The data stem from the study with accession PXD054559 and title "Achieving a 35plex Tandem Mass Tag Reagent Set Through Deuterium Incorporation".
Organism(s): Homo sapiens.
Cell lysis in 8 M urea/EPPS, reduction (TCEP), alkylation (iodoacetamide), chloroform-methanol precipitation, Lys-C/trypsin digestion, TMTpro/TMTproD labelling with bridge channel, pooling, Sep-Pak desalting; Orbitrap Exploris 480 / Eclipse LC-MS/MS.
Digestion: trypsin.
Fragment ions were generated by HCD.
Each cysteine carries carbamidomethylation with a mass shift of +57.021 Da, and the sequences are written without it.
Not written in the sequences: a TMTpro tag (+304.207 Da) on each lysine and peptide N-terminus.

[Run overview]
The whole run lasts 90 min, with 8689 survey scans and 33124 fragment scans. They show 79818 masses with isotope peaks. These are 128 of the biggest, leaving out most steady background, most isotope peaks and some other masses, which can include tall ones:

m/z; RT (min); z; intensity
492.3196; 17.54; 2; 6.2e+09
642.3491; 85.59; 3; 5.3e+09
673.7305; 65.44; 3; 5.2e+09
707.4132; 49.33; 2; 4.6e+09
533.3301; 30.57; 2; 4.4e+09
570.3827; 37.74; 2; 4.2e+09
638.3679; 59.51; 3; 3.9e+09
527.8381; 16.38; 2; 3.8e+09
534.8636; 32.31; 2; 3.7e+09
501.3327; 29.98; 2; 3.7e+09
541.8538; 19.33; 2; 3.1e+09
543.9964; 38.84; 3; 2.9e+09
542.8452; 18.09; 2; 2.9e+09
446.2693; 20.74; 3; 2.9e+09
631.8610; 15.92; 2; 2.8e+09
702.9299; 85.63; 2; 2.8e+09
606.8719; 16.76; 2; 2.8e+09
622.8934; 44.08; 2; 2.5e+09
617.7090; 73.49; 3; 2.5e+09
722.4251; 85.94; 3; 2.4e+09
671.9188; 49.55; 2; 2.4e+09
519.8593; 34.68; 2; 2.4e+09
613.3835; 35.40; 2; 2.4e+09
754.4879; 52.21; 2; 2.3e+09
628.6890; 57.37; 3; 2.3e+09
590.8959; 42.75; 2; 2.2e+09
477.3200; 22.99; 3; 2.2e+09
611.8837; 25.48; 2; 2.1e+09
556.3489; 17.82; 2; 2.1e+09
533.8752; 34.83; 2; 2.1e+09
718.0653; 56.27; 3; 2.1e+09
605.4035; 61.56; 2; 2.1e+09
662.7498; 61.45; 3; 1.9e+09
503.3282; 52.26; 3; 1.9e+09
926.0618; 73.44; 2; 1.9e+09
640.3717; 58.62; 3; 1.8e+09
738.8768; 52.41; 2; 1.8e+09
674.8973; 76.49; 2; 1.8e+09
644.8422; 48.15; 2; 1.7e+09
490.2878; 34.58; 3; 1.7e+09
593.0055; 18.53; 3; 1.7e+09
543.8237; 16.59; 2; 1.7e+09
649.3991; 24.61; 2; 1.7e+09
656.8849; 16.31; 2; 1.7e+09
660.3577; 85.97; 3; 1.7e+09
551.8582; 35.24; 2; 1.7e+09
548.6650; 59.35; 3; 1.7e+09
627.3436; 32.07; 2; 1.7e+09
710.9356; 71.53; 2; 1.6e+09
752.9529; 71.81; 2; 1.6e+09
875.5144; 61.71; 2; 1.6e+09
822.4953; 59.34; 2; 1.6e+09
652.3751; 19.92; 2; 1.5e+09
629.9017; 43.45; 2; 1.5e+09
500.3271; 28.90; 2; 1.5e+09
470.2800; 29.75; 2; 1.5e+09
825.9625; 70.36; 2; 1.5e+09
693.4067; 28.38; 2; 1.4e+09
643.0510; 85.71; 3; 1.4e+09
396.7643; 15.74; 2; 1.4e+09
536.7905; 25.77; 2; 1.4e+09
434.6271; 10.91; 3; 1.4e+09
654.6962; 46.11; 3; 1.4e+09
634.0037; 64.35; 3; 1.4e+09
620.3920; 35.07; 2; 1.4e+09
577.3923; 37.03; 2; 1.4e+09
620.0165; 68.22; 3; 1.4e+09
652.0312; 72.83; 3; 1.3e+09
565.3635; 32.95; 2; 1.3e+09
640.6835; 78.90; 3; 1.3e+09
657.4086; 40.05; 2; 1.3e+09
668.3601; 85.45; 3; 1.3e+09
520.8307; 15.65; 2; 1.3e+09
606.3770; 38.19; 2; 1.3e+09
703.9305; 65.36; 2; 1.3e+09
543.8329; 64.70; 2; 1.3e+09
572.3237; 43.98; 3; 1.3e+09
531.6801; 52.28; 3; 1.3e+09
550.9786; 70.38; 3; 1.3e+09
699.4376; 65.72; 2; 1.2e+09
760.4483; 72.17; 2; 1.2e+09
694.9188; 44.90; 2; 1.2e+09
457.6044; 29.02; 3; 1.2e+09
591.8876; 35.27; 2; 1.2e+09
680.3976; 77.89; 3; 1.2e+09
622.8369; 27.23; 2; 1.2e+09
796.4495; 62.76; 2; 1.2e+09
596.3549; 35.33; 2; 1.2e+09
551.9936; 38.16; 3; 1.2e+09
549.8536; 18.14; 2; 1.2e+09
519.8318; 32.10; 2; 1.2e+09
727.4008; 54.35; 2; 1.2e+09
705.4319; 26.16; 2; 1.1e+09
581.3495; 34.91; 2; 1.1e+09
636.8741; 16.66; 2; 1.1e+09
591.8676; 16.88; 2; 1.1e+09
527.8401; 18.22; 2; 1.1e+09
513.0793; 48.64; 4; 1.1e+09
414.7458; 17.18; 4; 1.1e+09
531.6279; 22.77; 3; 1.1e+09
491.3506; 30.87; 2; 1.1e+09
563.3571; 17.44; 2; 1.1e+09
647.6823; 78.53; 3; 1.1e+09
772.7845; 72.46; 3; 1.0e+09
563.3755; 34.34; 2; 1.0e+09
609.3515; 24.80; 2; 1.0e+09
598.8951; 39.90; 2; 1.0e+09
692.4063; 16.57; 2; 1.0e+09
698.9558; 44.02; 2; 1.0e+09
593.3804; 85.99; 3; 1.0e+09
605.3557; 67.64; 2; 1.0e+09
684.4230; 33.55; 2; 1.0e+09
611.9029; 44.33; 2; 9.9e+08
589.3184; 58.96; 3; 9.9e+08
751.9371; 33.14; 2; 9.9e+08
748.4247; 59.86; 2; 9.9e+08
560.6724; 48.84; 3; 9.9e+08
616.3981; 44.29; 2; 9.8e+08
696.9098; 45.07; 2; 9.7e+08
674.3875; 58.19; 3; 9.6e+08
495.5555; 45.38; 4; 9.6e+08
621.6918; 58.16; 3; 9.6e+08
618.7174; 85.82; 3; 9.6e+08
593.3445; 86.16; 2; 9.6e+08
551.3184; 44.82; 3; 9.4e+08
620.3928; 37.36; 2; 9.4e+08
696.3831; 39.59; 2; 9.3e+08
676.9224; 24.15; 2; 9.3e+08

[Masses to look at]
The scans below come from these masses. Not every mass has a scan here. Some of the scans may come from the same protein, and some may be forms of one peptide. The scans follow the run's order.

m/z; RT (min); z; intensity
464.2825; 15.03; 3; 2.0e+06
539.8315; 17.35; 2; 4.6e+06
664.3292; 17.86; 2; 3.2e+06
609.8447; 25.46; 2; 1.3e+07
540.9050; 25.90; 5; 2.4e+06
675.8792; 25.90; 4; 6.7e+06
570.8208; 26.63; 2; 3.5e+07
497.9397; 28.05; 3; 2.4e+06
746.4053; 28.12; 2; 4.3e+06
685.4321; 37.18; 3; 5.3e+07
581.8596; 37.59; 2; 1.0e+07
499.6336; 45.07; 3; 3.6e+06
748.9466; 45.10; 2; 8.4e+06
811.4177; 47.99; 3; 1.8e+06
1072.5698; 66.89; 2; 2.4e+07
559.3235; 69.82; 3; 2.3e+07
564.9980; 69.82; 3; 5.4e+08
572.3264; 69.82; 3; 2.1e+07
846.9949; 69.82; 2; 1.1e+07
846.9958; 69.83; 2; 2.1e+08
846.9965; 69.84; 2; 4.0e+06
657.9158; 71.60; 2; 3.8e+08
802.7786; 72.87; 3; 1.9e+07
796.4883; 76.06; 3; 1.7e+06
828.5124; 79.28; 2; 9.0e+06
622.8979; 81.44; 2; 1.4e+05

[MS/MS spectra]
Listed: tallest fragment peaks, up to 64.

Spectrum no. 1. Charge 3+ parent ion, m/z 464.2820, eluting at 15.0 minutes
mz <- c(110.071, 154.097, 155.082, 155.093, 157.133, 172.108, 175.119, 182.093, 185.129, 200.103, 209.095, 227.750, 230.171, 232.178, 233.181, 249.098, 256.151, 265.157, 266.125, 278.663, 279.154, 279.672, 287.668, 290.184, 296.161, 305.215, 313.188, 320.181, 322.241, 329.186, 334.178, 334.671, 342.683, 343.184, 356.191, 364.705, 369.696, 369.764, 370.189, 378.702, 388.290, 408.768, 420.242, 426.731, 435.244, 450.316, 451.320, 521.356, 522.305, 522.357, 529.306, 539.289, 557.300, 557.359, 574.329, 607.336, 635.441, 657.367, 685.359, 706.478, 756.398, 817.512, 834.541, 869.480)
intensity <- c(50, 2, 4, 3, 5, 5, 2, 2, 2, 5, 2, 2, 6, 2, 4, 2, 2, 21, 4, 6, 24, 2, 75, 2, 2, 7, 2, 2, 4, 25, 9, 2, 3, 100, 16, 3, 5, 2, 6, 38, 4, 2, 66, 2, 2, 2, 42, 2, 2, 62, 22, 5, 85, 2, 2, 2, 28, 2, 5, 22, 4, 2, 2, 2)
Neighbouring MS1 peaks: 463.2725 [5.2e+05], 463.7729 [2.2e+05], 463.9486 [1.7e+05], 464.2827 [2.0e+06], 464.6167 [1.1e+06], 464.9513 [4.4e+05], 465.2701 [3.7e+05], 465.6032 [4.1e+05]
Labelled peaks:
451.32,y1
522.36,y2
635.44,y3
706.48,y4
834.54,y5
420.24,b1
557.30,b2
279.15,b2²⁺
685.36,b3
343.18,b3²⁺
756.40,b4
378.70,b4²⁺
869.48,b5
435.24,b5²⁺
817.51,y5-NH3
539.29,b2-H2O
334.18,b3-H2O²⁺
334.67,b3-NH3²⁺
369.70,b4-H2O²⁺
370.19,b4-NH3²⁺
426.73,b5-NH3²⁺
529.31,a2
657.37,a3
157.13,internal AL-CO
172.11,internal QA-CO
185.13,internal AL
200.10,internal QA
266.13,internal HQ
313.19,internal QAL
110.07,imm H
305.22,tag ion
Likeliest peptide: DHQALAK
Assignment confidence: 99%
Source protein: Protein argonaute-2 (AGO2, Q9UKV8)

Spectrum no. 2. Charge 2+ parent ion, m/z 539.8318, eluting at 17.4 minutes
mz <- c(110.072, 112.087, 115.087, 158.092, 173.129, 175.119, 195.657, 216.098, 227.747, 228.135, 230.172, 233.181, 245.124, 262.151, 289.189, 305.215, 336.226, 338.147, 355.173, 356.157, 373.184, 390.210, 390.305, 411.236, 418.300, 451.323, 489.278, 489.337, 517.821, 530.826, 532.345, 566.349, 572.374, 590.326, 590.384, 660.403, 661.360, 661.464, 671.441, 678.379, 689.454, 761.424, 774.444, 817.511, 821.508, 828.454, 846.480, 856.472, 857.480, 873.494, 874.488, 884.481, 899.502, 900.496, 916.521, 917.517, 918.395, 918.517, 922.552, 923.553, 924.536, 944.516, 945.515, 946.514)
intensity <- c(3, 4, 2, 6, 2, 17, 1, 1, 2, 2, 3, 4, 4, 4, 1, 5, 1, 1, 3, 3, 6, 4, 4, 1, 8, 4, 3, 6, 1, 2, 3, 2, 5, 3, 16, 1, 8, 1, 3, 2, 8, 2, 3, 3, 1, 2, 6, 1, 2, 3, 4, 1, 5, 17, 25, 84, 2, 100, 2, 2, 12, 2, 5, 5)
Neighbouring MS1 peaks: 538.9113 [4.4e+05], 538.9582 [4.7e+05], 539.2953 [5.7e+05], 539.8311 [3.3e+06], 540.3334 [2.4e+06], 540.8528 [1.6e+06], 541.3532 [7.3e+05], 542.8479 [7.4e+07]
Labelled peaks:
175.12,y1
262.15,y2
390.21,y3
489.28,y4
590.33,y5
661.36,y6
418.30,b1
489.34,b2
590.38,b3
689.45,b4
817.51,b5
158.09,y1-NH3
245.12,y2-NH3
373.18,y3-NH3
572.37,b3-H2O
671.44,b4-H2O
390.31,a1
530.83,precursor-H2O²⁺
112.09,imm R-NH3
305.22,tag ion
Likeliest peptide: LATVQSR
Assignment confidence: 99%
Source protein: Envoplakin (EVPL, Q92817)

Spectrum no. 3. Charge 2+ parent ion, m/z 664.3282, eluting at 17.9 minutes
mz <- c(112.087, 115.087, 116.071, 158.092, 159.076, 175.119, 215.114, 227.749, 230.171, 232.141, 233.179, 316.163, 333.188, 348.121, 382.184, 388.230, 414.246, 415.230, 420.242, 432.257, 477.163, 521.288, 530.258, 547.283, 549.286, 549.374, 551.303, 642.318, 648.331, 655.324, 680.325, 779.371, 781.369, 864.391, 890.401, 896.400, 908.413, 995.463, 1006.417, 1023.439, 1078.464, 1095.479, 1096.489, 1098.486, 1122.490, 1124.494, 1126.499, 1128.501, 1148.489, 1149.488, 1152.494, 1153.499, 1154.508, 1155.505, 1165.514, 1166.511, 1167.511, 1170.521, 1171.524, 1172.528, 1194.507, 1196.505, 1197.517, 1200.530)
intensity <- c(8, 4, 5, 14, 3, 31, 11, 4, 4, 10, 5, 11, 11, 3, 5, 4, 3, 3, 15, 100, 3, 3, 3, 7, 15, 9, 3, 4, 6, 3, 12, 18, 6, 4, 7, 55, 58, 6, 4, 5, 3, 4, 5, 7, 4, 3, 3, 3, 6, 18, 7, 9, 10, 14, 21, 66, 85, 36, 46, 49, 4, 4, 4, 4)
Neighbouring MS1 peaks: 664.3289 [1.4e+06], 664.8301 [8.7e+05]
Labelled peaks:
175.12,y1
232.14,y2
333.19,y3
432.26,y4
547.28,y5
648.33,y6
779.37,y7
908.41,y8
420.24,b1
549.29,b2
680.33,b3
781.37,b4
896.40,b5
995.46,b6
158.09,y1-NH3
215.11,y2-NH3
316.16,y3-NH3
414.25,y4-H2O
415.23,y4-NH3
530.26,y5-NH3
890.40,y8-H2O
521.29,a2
655.32,precursor-H2O²⁺
159.08,internal TG
348.12,internal MTD
477.16,internal EMTD
112.09,imm R-NH3
Likeliest peptide: DEMTDVTGR
Assignment confidence: 99%
Source protein: Protein argonaute-2 (AGO2, Q9UKV8)

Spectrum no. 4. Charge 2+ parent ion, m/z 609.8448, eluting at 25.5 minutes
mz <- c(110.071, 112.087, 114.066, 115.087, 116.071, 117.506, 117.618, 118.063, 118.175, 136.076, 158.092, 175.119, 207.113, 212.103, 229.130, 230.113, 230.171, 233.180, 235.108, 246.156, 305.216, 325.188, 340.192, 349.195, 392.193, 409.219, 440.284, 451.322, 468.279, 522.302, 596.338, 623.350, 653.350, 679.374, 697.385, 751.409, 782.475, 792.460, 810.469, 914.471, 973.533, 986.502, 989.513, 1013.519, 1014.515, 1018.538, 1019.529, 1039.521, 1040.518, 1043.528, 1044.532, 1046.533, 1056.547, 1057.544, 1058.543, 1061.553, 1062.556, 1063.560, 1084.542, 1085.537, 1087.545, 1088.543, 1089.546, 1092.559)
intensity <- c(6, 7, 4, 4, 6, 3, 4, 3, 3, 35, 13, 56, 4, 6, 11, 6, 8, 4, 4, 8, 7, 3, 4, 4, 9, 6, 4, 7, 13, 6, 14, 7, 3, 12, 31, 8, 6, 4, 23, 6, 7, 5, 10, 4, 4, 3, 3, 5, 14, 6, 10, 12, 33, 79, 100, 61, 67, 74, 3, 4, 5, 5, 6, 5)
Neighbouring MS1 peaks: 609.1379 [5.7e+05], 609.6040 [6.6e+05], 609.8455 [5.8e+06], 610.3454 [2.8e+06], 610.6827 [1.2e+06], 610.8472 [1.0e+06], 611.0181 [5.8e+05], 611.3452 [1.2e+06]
Labelled peaks:
175.12,y1
246.16,y2
409.22,y3
522.30,y4
623.35,y5
751.41,y6
468.28,b1
596.34,b2
697.39,b3
810.47,b4
973.53,b5
158.09,y1-NH3
229.13,y2-NH3
392.19,y3-NH3
679.37,b3-H2O
792.46,b4-H2O
440.28,a1
782.48,a4
112.09,imm R-NH3
136.08,imm Y
305.22,tag ion
Likeliest peptide: YQTLYAR
Assignment confidence: 99%
Source protein: Spindle and kinetochore-associated protein 2 (SKA2, Q8WVK7)

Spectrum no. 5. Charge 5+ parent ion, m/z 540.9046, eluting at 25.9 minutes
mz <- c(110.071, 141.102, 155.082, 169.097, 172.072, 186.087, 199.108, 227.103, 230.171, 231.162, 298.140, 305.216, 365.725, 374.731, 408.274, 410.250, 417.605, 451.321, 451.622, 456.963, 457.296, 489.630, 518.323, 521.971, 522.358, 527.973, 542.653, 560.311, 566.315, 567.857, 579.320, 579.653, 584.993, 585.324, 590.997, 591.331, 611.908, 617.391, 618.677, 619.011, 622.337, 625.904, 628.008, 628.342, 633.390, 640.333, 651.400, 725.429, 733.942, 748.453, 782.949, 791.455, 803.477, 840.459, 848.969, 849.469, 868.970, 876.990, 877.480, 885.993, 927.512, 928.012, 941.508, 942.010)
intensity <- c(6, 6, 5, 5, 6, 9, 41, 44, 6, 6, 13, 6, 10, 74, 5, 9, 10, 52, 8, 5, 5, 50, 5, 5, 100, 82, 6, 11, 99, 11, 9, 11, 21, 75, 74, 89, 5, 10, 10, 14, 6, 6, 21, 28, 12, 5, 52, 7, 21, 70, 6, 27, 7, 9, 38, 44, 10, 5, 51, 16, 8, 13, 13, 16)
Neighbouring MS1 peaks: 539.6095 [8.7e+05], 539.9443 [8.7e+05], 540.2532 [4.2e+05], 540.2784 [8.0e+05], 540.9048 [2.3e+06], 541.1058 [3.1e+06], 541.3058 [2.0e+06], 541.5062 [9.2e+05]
Labelled peaks:
451.32,y1
522.36,y2
651.40,y3
748.45,y4
374.73,y4²⁺
410.25,y5²⁺
231.16,b1²⁺
625.90,b8²⁺
417.61,b8³⁺
733.94,b10²⁺
489.63,b10³⁺
791.46,b11²⁺
527.97,b11³⁺
848.97,b12²⁺
566.32,b12³⁺
877.48,b13²⁺
585.32,b13³⁺
941.51,b14²⁺
628.01,b14³⁺
633.39,y3-H2O
365.73,y4-H2O²⁺
518.32,b6-NH3²⁺
567.86,b7-NH3²⁺
617.39,b8-NH3²⁺
725.43,b10-NH3²⁺
782.95,b11-NH3²⁺
840.46,b12-NH3²⁺
868.97,b13-NH3²⁺
141.10,internal AP-CO
169.10,internal AP
186.09,internal GQ
199.11,internal PE-CO
227.10,internal PE
298.14,internal APE
640.33,internal PQVVTD
305.22,tag ion
628.34,b14³⁺ isotope
849.47,b12²⁺ isotope
942.01,b14²⁺ isotope
Likeliest peptide: RPLRPQVVTDDDGQAPEAK
Assignment confidence: 99%
Source protein: Adipocyte plasma membrane-associated protein (APMAP, Q9HDC9)

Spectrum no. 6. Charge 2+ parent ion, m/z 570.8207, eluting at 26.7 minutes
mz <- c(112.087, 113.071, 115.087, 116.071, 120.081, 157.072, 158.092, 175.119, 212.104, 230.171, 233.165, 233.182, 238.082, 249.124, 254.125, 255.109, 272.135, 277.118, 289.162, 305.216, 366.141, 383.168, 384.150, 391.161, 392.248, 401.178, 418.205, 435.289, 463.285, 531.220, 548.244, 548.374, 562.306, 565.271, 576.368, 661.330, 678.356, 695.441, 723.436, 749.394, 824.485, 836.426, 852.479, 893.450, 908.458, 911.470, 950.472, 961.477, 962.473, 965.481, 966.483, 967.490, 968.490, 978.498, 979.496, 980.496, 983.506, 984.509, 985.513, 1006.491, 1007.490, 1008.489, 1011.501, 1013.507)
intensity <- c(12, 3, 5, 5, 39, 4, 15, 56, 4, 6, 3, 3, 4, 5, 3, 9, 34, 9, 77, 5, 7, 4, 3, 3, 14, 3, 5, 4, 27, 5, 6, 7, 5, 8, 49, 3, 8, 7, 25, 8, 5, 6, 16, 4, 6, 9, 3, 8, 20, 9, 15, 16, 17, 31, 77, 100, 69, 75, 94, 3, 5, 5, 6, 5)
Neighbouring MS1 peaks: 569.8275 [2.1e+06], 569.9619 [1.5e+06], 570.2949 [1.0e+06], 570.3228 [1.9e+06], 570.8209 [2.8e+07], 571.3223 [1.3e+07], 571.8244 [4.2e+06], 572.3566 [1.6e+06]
Labelled peaks:
175.12,y1
289.16,y2
418.21,y3
565.27,y4
678.36,y5
749.39,y6
392.25,b1
463.29,b2
576.37,b3
723.44,b4
852.48,b5
158.09,y1-NH3
272.14,y2-NH3
401.18,y3-NH3
548.24,y4-NH3
661.33,y5-NH3
435.29,a2
548.37,a3
695.44,a4
824.49,a5
562.31,precursor-NH3²⁺
391.16,internal FEN
112.09,imm R-NH3
120.08,imm F
305.22,tag ion
Likeliest peptide: SALFENR
Assignment confidence: 99%
Source protein: Protein KTI12 homolog (KTI12, Q96EK9)

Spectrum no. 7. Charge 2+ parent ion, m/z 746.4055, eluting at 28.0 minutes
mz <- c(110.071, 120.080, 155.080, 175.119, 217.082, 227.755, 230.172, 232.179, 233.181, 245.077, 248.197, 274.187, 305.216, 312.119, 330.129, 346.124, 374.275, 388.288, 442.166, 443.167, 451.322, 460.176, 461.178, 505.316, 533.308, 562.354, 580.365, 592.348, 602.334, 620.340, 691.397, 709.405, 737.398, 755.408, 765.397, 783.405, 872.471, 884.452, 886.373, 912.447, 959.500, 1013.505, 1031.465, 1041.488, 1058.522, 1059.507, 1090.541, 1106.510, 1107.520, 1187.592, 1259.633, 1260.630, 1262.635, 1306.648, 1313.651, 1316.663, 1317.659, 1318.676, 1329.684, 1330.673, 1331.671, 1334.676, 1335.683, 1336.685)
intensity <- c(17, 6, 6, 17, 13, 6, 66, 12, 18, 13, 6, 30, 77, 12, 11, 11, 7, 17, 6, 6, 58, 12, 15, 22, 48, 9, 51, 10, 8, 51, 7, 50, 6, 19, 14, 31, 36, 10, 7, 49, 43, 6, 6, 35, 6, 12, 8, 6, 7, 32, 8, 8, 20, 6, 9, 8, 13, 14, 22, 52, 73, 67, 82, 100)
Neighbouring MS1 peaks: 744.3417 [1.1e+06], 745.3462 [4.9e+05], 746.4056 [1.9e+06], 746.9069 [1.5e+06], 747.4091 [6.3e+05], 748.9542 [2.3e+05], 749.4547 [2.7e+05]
Labelled peaks:
451.32,y1
580.37,y2
709.41,y3
872.47,y4
959.50,y5
1090.54,y6
533.31,b2
620.34,b3
783.41,b4
912.45,b5
1041.49,b6
562.35,y2-H2O
691.40,y3-H2O
602.33,b3-H2O
765.40,b4-H2O
374.28,a1
505.32,a2
592.35,a3
755.41,a4
884.45,a5
737.40,precursor-H2O²⁺
305.22,tag ion
Likeliest peptide: PMSYEEK
Assignment confidence: 99%
Source protein: Bromodomain-containing protein 4 (BRD4, O60885)

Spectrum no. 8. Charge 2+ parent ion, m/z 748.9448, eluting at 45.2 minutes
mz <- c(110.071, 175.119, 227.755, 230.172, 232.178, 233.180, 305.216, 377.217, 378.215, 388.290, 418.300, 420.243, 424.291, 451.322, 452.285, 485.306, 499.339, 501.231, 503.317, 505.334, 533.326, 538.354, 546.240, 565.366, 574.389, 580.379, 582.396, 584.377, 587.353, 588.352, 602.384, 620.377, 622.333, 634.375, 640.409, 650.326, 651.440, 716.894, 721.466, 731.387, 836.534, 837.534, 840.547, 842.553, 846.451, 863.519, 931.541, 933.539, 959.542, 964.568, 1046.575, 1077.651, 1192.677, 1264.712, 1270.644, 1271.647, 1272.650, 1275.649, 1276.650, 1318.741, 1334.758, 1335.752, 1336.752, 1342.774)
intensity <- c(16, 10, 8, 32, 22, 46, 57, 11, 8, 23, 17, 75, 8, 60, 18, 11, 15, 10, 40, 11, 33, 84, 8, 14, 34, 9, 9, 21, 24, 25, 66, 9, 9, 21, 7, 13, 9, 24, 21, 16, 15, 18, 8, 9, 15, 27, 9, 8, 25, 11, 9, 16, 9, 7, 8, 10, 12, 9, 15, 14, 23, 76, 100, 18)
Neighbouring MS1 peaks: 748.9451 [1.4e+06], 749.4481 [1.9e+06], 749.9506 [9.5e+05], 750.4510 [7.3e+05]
Labelled peaks:
451.32,y1
538.35,y2
651.44,y3
863.52,y5
964.57,y6
1077.65,y7
420.24,b1
533.33,b2
634.38,b3
846.45,b5
959.54,b6
1046.58,b7
731.39,b4-H2O
505.33,a2
931.54,a6
305.22,tag ion
Likeliest peptide: DLTDPISK
Assignment confidence: 99%
Source protein: Envoplakin (EVPL, Q92817)

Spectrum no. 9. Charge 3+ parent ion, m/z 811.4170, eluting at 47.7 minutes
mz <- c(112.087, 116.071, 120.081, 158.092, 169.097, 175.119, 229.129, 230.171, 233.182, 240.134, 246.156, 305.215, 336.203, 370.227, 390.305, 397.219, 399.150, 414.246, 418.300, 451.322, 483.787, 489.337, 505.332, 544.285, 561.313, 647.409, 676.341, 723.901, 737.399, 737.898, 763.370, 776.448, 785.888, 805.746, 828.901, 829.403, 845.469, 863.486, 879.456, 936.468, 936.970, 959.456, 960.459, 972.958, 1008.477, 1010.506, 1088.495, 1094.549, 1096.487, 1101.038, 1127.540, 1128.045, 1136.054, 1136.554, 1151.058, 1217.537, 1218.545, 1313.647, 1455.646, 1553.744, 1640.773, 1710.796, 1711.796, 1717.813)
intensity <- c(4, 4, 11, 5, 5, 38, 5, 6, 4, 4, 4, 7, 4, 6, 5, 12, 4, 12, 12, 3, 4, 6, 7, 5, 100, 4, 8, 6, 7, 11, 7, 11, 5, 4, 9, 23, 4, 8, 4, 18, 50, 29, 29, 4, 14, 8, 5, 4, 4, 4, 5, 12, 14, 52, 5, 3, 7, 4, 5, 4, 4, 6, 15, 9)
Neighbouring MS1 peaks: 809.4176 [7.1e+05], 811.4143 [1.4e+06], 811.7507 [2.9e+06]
Labelled peaks:
175.12,y1
246.16,y2
414.25,y4
561.31,y5
676.34,y6
959.46,y9
1088.50,y10
1217.54,y11
828.90,y15²⁺
418.30,b1
489.34,b2
647.41,b4
776.45,b5
863.49,b6
737.40,b11²⁺
936.47,b15²⁺
158.09,y1-NH3
229.13,y2-NH3
397.22,y4-NH3
544.29,y5-NH3
845.47,b6-H2O
390.31,a1
805.75,precursor-NH3³⁺
169.10,internal PA
240.13,internal PAA
399.15,internal PGED
112.09,imm R-NH3
120.08,imm F
305.22,tag ion
737.90,b11²⁺ isotope
960.46,y9 isotope
Likeliest peptide: LAGTESPVREEPGEDFPAAR
Assignment confidence: 99%
Source protein: Transferrin receptor protein 1 (TFRC, P02786)

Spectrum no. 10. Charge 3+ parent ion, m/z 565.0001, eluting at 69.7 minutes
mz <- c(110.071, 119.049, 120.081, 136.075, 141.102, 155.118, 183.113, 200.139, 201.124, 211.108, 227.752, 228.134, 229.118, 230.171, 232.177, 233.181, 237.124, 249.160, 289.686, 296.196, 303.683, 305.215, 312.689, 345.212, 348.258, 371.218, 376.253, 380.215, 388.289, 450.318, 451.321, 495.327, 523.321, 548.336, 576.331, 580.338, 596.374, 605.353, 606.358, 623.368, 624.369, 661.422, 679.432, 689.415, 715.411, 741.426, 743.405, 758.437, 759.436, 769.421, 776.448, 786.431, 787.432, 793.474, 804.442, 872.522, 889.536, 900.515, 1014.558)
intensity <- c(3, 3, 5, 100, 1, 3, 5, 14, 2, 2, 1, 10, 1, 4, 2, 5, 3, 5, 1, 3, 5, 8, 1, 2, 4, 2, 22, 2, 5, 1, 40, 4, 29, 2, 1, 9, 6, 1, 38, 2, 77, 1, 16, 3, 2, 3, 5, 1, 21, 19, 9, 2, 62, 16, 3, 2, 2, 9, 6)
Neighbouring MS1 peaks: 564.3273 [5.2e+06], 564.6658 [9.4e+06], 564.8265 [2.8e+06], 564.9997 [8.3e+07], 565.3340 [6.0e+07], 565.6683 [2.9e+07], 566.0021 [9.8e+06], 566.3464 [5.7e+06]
Labelled peaks:
451.32,y1
679.43,y3
793.47,y4
376.25,b1
523.32,b2
624.37,b3
787.43,b4
900.52,b5
1014.56,b6
548.34,y2-H2O
661.42,y3-H2O
776.45,y4-NH3
889.54,y5-NH3
606.36,b3-H2O
769.42,b4-H2O
348.26,a1
495.33,a2
596.37,a3
759.44,a4
872.52,a5
200.14,internal IN-CO
201.12,internal LD-CO
228.13,internal IN
229.12,internal LD
120.08,imm F
136.08,imm Y
305.22,tag ion
Likeliest peptide: AFTYINLDK
Assignment confidence: 99%
Source protein: Transferrin receptor protein 1 (TFRC, P02786)

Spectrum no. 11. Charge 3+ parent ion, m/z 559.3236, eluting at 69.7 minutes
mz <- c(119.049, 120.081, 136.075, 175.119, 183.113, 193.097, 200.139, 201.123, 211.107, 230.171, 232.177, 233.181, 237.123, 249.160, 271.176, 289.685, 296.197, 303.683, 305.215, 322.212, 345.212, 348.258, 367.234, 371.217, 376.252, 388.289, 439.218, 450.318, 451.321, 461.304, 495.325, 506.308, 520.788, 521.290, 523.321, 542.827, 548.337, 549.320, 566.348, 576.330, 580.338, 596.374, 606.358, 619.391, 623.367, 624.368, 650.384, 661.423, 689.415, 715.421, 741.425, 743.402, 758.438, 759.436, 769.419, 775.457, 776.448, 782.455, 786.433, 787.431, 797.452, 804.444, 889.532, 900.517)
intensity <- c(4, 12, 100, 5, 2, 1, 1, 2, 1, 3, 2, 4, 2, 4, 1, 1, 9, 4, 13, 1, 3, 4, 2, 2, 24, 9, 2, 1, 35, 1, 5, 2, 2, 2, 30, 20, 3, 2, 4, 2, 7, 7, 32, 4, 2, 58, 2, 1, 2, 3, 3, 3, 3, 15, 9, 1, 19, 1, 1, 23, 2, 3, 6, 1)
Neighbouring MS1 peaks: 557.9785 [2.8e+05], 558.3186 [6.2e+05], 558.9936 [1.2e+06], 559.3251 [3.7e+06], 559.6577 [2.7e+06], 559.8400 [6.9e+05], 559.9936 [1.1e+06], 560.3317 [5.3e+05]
Relative to scan 10, the neutral mass is about 17.03 Da lighter. Recurring here: that scan's b1, b2, b3, b4, b5 and y1. Shifted by that mass: scan 10's y4 to 776.45.
Labelled peaks:
451.32,y1
566.35,y2
776.45,y4
889.53,y5
376.25,b1
523.32,b2
624.37,b3
787.43,b4
900.52,b5
548.34,y2-H2O
549.32,y2-NH3
661.42,y3-H2O
758.44,y4-H2O
606.36,b3-H2O
769.42,b4-H2O
348.26,a1
495.33,a2
596.37,a3
759.44,a4
183.11,internal IN[Ammonia-loss]-CO
211.11,internal IN[Ammonia-loss]
439.22,internal IN[Ammonia-loss]LD
120.08,imm F
136.08,imm Y
305.22,tag ion
Likeliest peptide: AFTYIN[Ammonia-loss]LDK
Assignment confidence: 75%
Source protein: Transferrin receptor protein 1 (TFRC, P02786), if the peptide is right

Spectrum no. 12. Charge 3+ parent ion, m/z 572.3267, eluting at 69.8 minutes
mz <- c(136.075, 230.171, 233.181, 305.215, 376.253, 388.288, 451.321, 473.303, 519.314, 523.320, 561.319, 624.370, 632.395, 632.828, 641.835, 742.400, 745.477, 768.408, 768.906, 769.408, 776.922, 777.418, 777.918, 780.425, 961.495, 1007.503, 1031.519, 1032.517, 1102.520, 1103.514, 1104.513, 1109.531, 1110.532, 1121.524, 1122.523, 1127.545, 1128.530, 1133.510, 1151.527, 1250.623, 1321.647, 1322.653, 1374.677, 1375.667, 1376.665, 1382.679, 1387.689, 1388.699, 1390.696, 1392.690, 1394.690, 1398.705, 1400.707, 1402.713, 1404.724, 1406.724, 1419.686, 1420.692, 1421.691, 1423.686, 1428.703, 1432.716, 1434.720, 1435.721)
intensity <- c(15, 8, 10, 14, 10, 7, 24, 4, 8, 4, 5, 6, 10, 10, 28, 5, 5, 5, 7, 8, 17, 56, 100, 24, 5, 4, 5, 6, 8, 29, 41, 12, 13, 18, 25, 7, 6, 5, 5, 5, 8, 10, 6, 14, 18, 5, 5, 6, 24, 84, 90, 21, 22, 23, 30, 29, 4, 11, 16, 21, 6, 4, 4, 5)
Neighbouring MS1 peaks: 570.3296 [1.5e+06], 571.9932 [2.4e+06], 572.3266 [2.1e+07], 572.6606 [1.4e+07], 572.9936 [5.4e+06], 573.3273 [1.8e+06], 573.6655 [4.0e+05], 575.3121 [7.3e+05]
Labelled peaks:
451.32,y1
376.25,b1
523.32,b2
624.37,b3
769.41,b4-H2O
136.08,imm Y
305.22,tag ion
Likeliest peptide: AFTYINLDK, carrying a sodium ion in place of a proton (+21.982 Da) at an undetermined site
Assignment confidence: 25%
Source protein: Transferrin receptor protein 1 (TFRC, P02786), if the peptide is right

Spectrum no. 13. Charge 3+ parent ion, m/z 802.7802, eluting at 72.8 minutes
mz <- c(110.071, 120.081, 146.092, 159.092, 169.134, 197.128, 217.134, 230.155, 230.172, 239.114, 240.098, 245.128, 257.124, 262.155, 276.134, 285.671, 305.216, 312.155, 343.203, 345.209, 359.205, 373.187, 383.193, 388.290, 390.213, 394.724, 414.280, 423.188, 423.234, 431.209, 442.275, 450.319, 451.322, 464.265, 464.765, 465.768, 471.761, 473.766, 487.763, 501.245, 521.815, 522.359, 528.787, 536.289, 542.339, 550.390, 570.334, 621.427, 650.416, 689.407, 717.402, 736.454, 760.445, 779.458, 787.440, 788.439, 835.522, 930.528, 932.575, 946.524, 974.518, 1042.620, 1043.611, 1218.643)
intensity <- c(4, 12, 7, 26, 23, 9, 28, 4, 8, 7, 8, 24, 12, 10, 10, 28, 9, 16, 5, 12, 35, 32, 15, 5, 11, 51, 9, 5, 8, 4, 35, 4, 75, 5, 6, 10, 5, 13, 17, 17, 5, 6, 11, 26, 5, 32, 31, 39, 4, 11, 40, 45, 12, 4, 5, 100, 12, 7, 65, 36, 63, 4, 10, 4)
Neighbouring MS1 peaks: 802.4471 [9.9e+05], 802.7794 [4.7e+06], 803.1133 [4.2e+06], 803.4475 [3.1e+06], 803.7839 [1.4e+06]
Labelled peaks:
451.32,y1
550.39,y2
621.43,y3
736.45,y4
835.52,y5
932.58,y6
442.28,b1
570.33,b2
285.67,b2²⁺
717.40,b3
359.21,b3²⁺
788.44,b4
394.72,b4²⁺
974.52,b5
487.76,b5²⁺
536.29,b6²⁺
1218.64,b7
1042.62,y7-H2O
1043.61,y7-NH3
521.82,y7-H2O²⁺
414.28,a1
542.34,a2
689.41,a3
760.45,a4
946.52,a5
169.13,internal PV-CO
197.13,internal PV
217.13,internal PF-CO
245.13,internal PF
257.12,internal QQ
276.13,internal QF
312.16,internal PVD
373.19,internal PFQ
383.19,internal PVDA
431.21,internal WPF
501.25,internal PFQQ
110.07,imm H
120.08,imm F
159.09,imm W
305.22,tag ion
Likeliest peptide: HQFAWPFQQPVDAVK
Assignment confidence: 99%
Source protein: Bromodomain-containing protein 4 (BRD4, O60885)

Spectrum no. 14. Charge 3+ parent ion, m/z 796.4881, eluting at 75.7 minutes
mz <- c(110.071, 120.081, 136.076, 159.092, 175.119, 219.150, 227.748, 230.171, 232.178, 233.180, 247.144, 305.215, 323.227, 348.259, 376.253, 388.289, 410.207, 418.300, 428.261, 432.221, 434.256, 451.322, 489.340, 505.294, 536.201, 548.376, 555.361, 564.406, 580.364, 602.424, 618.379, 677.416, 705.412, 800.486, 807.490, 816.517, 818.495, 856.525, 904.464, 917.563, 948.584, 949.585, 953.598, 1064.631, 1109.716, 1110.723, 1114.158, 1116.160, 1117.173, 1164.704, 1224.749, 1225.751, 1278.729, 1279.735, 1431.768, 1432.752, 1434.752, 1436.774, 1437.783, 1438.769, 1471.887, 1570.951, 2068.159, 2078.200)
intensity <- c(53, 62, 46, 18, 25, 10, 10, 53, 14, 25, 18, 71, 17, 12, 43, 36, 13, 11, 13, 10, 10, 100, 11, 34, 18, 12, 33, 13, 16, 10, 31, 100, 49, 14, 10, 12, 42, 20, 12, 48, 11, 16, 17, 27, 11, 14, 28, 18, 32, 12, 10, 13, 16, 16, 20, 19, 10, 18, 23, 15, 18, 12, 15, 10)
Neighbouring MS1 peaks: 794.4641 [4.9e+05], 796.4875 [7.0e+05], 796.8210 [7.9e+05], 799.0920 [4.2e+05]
Labelled peaks:
451.32,y1
580.36,y2
677.42,y3
1109.72,y4
555.36,y4²⁺
1224.75,y5
376.25,b1
505.29,b2
618.38,b3
705.41,b4
818.50,b5
917.56,b6
1064.63,b7
1278.73,b9
800.49,b5-H2O
348.26,a1
219.15,internal VF-CO
247.14,internal VF
120.08,imm F
305.22,tag ion
1110.72,y4 isotope
1225.75,y5 isotope
1279.74,b9 isotope
Likeliest peptide: AELSLVFVDKPEK
Assignment confidence: 99%
Source protein: Long-chain-fatty-acid--CoA ligase 1 (ACSL1, P33121)

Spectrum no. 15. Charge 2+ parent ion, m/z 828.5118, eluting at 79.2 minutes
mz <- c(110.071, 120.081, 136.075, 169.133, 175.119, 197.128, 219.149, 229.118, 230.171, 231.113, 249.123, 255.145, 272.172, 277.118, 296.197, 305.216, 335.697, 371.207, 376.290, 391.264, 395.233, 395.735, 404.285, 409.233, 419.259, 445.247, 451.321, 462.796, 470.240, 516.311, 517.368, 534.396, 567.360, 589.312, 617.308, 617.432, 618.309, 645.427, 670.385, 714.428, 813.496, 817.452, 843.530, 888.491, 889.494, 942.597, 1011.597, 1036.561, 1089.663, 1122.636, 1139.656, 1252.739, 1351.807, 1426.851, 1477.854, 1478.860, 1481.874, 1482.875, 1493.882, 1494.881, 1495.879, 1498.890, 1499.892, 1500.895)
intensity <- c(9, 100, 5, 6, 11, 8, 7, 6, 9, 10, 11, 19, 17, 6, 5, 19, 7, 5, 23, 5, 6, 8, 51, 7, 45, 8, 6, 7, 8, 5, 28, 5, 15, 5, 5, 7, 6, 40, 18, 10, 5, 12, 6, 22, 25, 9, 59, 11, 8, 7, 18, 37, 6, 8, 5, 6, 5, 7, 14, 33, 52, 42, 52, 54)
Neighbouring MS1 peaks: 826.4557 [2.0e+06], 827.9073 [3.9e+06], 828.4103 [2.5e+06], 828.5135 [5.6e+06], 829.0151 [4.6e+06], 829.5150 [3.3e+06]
Labelled peaks:
175.12,y1
272.17,y2
567.36,y5
714.43,y6
813.50,y7
1011.60,y9
1139.66,y10
1252.74,y11
404.29,b1
517.37,b2
645.43,b3
843.53,b5
942.60,b6
1089.66,b7
255.15,y2-NH3
1122.64,y10-NH3
376.29,a1
617.43,a3
169.13,internal PV-CO
197.13,internal PV
296.20,internal PVV
445.25,internal PTVF
120.08,imm F
305.22,tag ion
Likeliest peptide: VLQPTVFPVVPR
Assignment confidence: 99%
Source protein: Long-chain-fatty-acid--CoA ligase 1 (ACSL1, P33121)

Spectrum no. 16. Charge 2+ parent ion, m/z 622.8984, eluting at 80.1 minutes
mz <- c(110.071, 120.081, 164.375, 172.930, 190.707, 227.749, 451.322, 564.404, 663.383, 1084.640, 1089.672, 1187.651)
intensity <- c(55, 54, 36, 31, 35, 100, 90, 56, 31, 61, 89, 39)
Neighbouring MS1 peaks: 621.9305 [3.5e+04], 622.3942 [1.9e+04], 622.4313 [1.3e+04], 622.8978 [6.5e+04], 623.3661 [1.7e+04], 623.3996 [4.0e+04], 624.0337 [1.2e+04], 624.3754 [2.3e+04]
Labelled peaks: -
Likeliest peptide: no confident match

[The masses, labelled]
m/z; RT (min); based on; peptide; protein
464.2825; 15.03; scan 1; DHQALAK; AGO2
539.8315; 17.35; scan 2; LATVQSR; EVPL
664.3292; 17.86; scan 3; DEMTDVTGR; AGO2
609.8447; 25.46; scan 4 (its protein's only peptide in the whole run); YQTLYAR; SKA2 (rests on one peptide)
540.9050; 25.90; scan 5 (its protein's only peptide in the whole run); RPLRPQVVTDDDGQAPEAK; APMAP (rests on one peptide)
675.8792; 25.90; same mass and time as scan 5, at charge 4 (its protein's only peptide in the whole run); RPLRPQVVTDDDGQAPEAK; APMAP (rests on one peptide)
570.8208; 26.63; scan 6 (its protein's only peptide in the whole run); SALFENR; KTI12 (rests on one peptide)
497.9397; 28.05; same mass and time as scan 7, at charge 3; PMSYEEK; BRD4
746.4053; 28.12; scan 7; PMSYEEK; BRD4
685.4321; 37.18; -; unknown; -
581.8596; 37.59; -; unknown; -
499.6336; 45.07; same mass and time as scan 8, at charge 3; DLTDPISK; EVPL
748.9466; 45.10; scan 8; DLTDPISK; EVPL
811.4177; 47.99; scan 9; LAGTESPVREEPGEDFPAAR; TFRC
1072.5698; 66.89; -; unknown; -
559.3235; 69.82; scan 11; AFTYIN[Ammonia-loss]LDK (uncertain); TFRC, if the peptide is right
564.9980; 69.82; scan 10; AFTYINLDK; TFRC
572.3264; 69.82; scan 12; AFTYINLDK + a sodium ion in place of a proton (+21.982 Da) (site open) (only a guess); TFRC, if the peptide is right
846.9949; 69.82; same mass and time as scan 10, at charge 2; AFTYINLDK; TFRC
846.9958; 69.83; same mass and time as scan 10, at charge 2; AFTYINLDK; TFRC
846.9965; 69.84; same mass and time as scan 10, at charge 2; AFTYINLDK; TFRC
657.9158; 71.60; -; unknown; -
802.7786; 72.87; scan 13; HQFAWPFQQPVDAVK; BRD4
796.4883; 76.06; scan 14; AELSLVFVDKPEK; ACSL1
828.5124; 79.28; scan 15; VLQPTVFPVVPR; ACSL1
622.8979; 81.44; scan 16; unknown; -

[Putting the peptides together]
- Scans 1 and 3: 2 peptides of Protein argonaute-2 (AGO2, Q9UKV8). These scans cover residues 403-411 and 838-844 of its 859 residues.
- Scans 2 and 8: 2 peptides of Envoplakin (EVPL, Q92817). These scans cover residues 492-498 and 1981-1988 of its 2033 residues.
- Scans 7 and 13: 2 peptides of Bromodomain-containing protein 4 (BRD4, O60885). These scans cover residues 77-91 and 609-615 of its 1362 residues.
- Scans 9 and 10: 2 peptides of Transferrin receptor protein 1 (TFRC, P02786). These scans cover residues 101-120 and 478-486 of its 760 residues. Scans 11 and 12 may belong here too.
- Scans 14 and 15: 2 peptides of Long-chain-fatty-acid--CoA ligase 1 (ACSL1, P33121). These scans cover residues 193-205 and 357-368 of its 698 residues.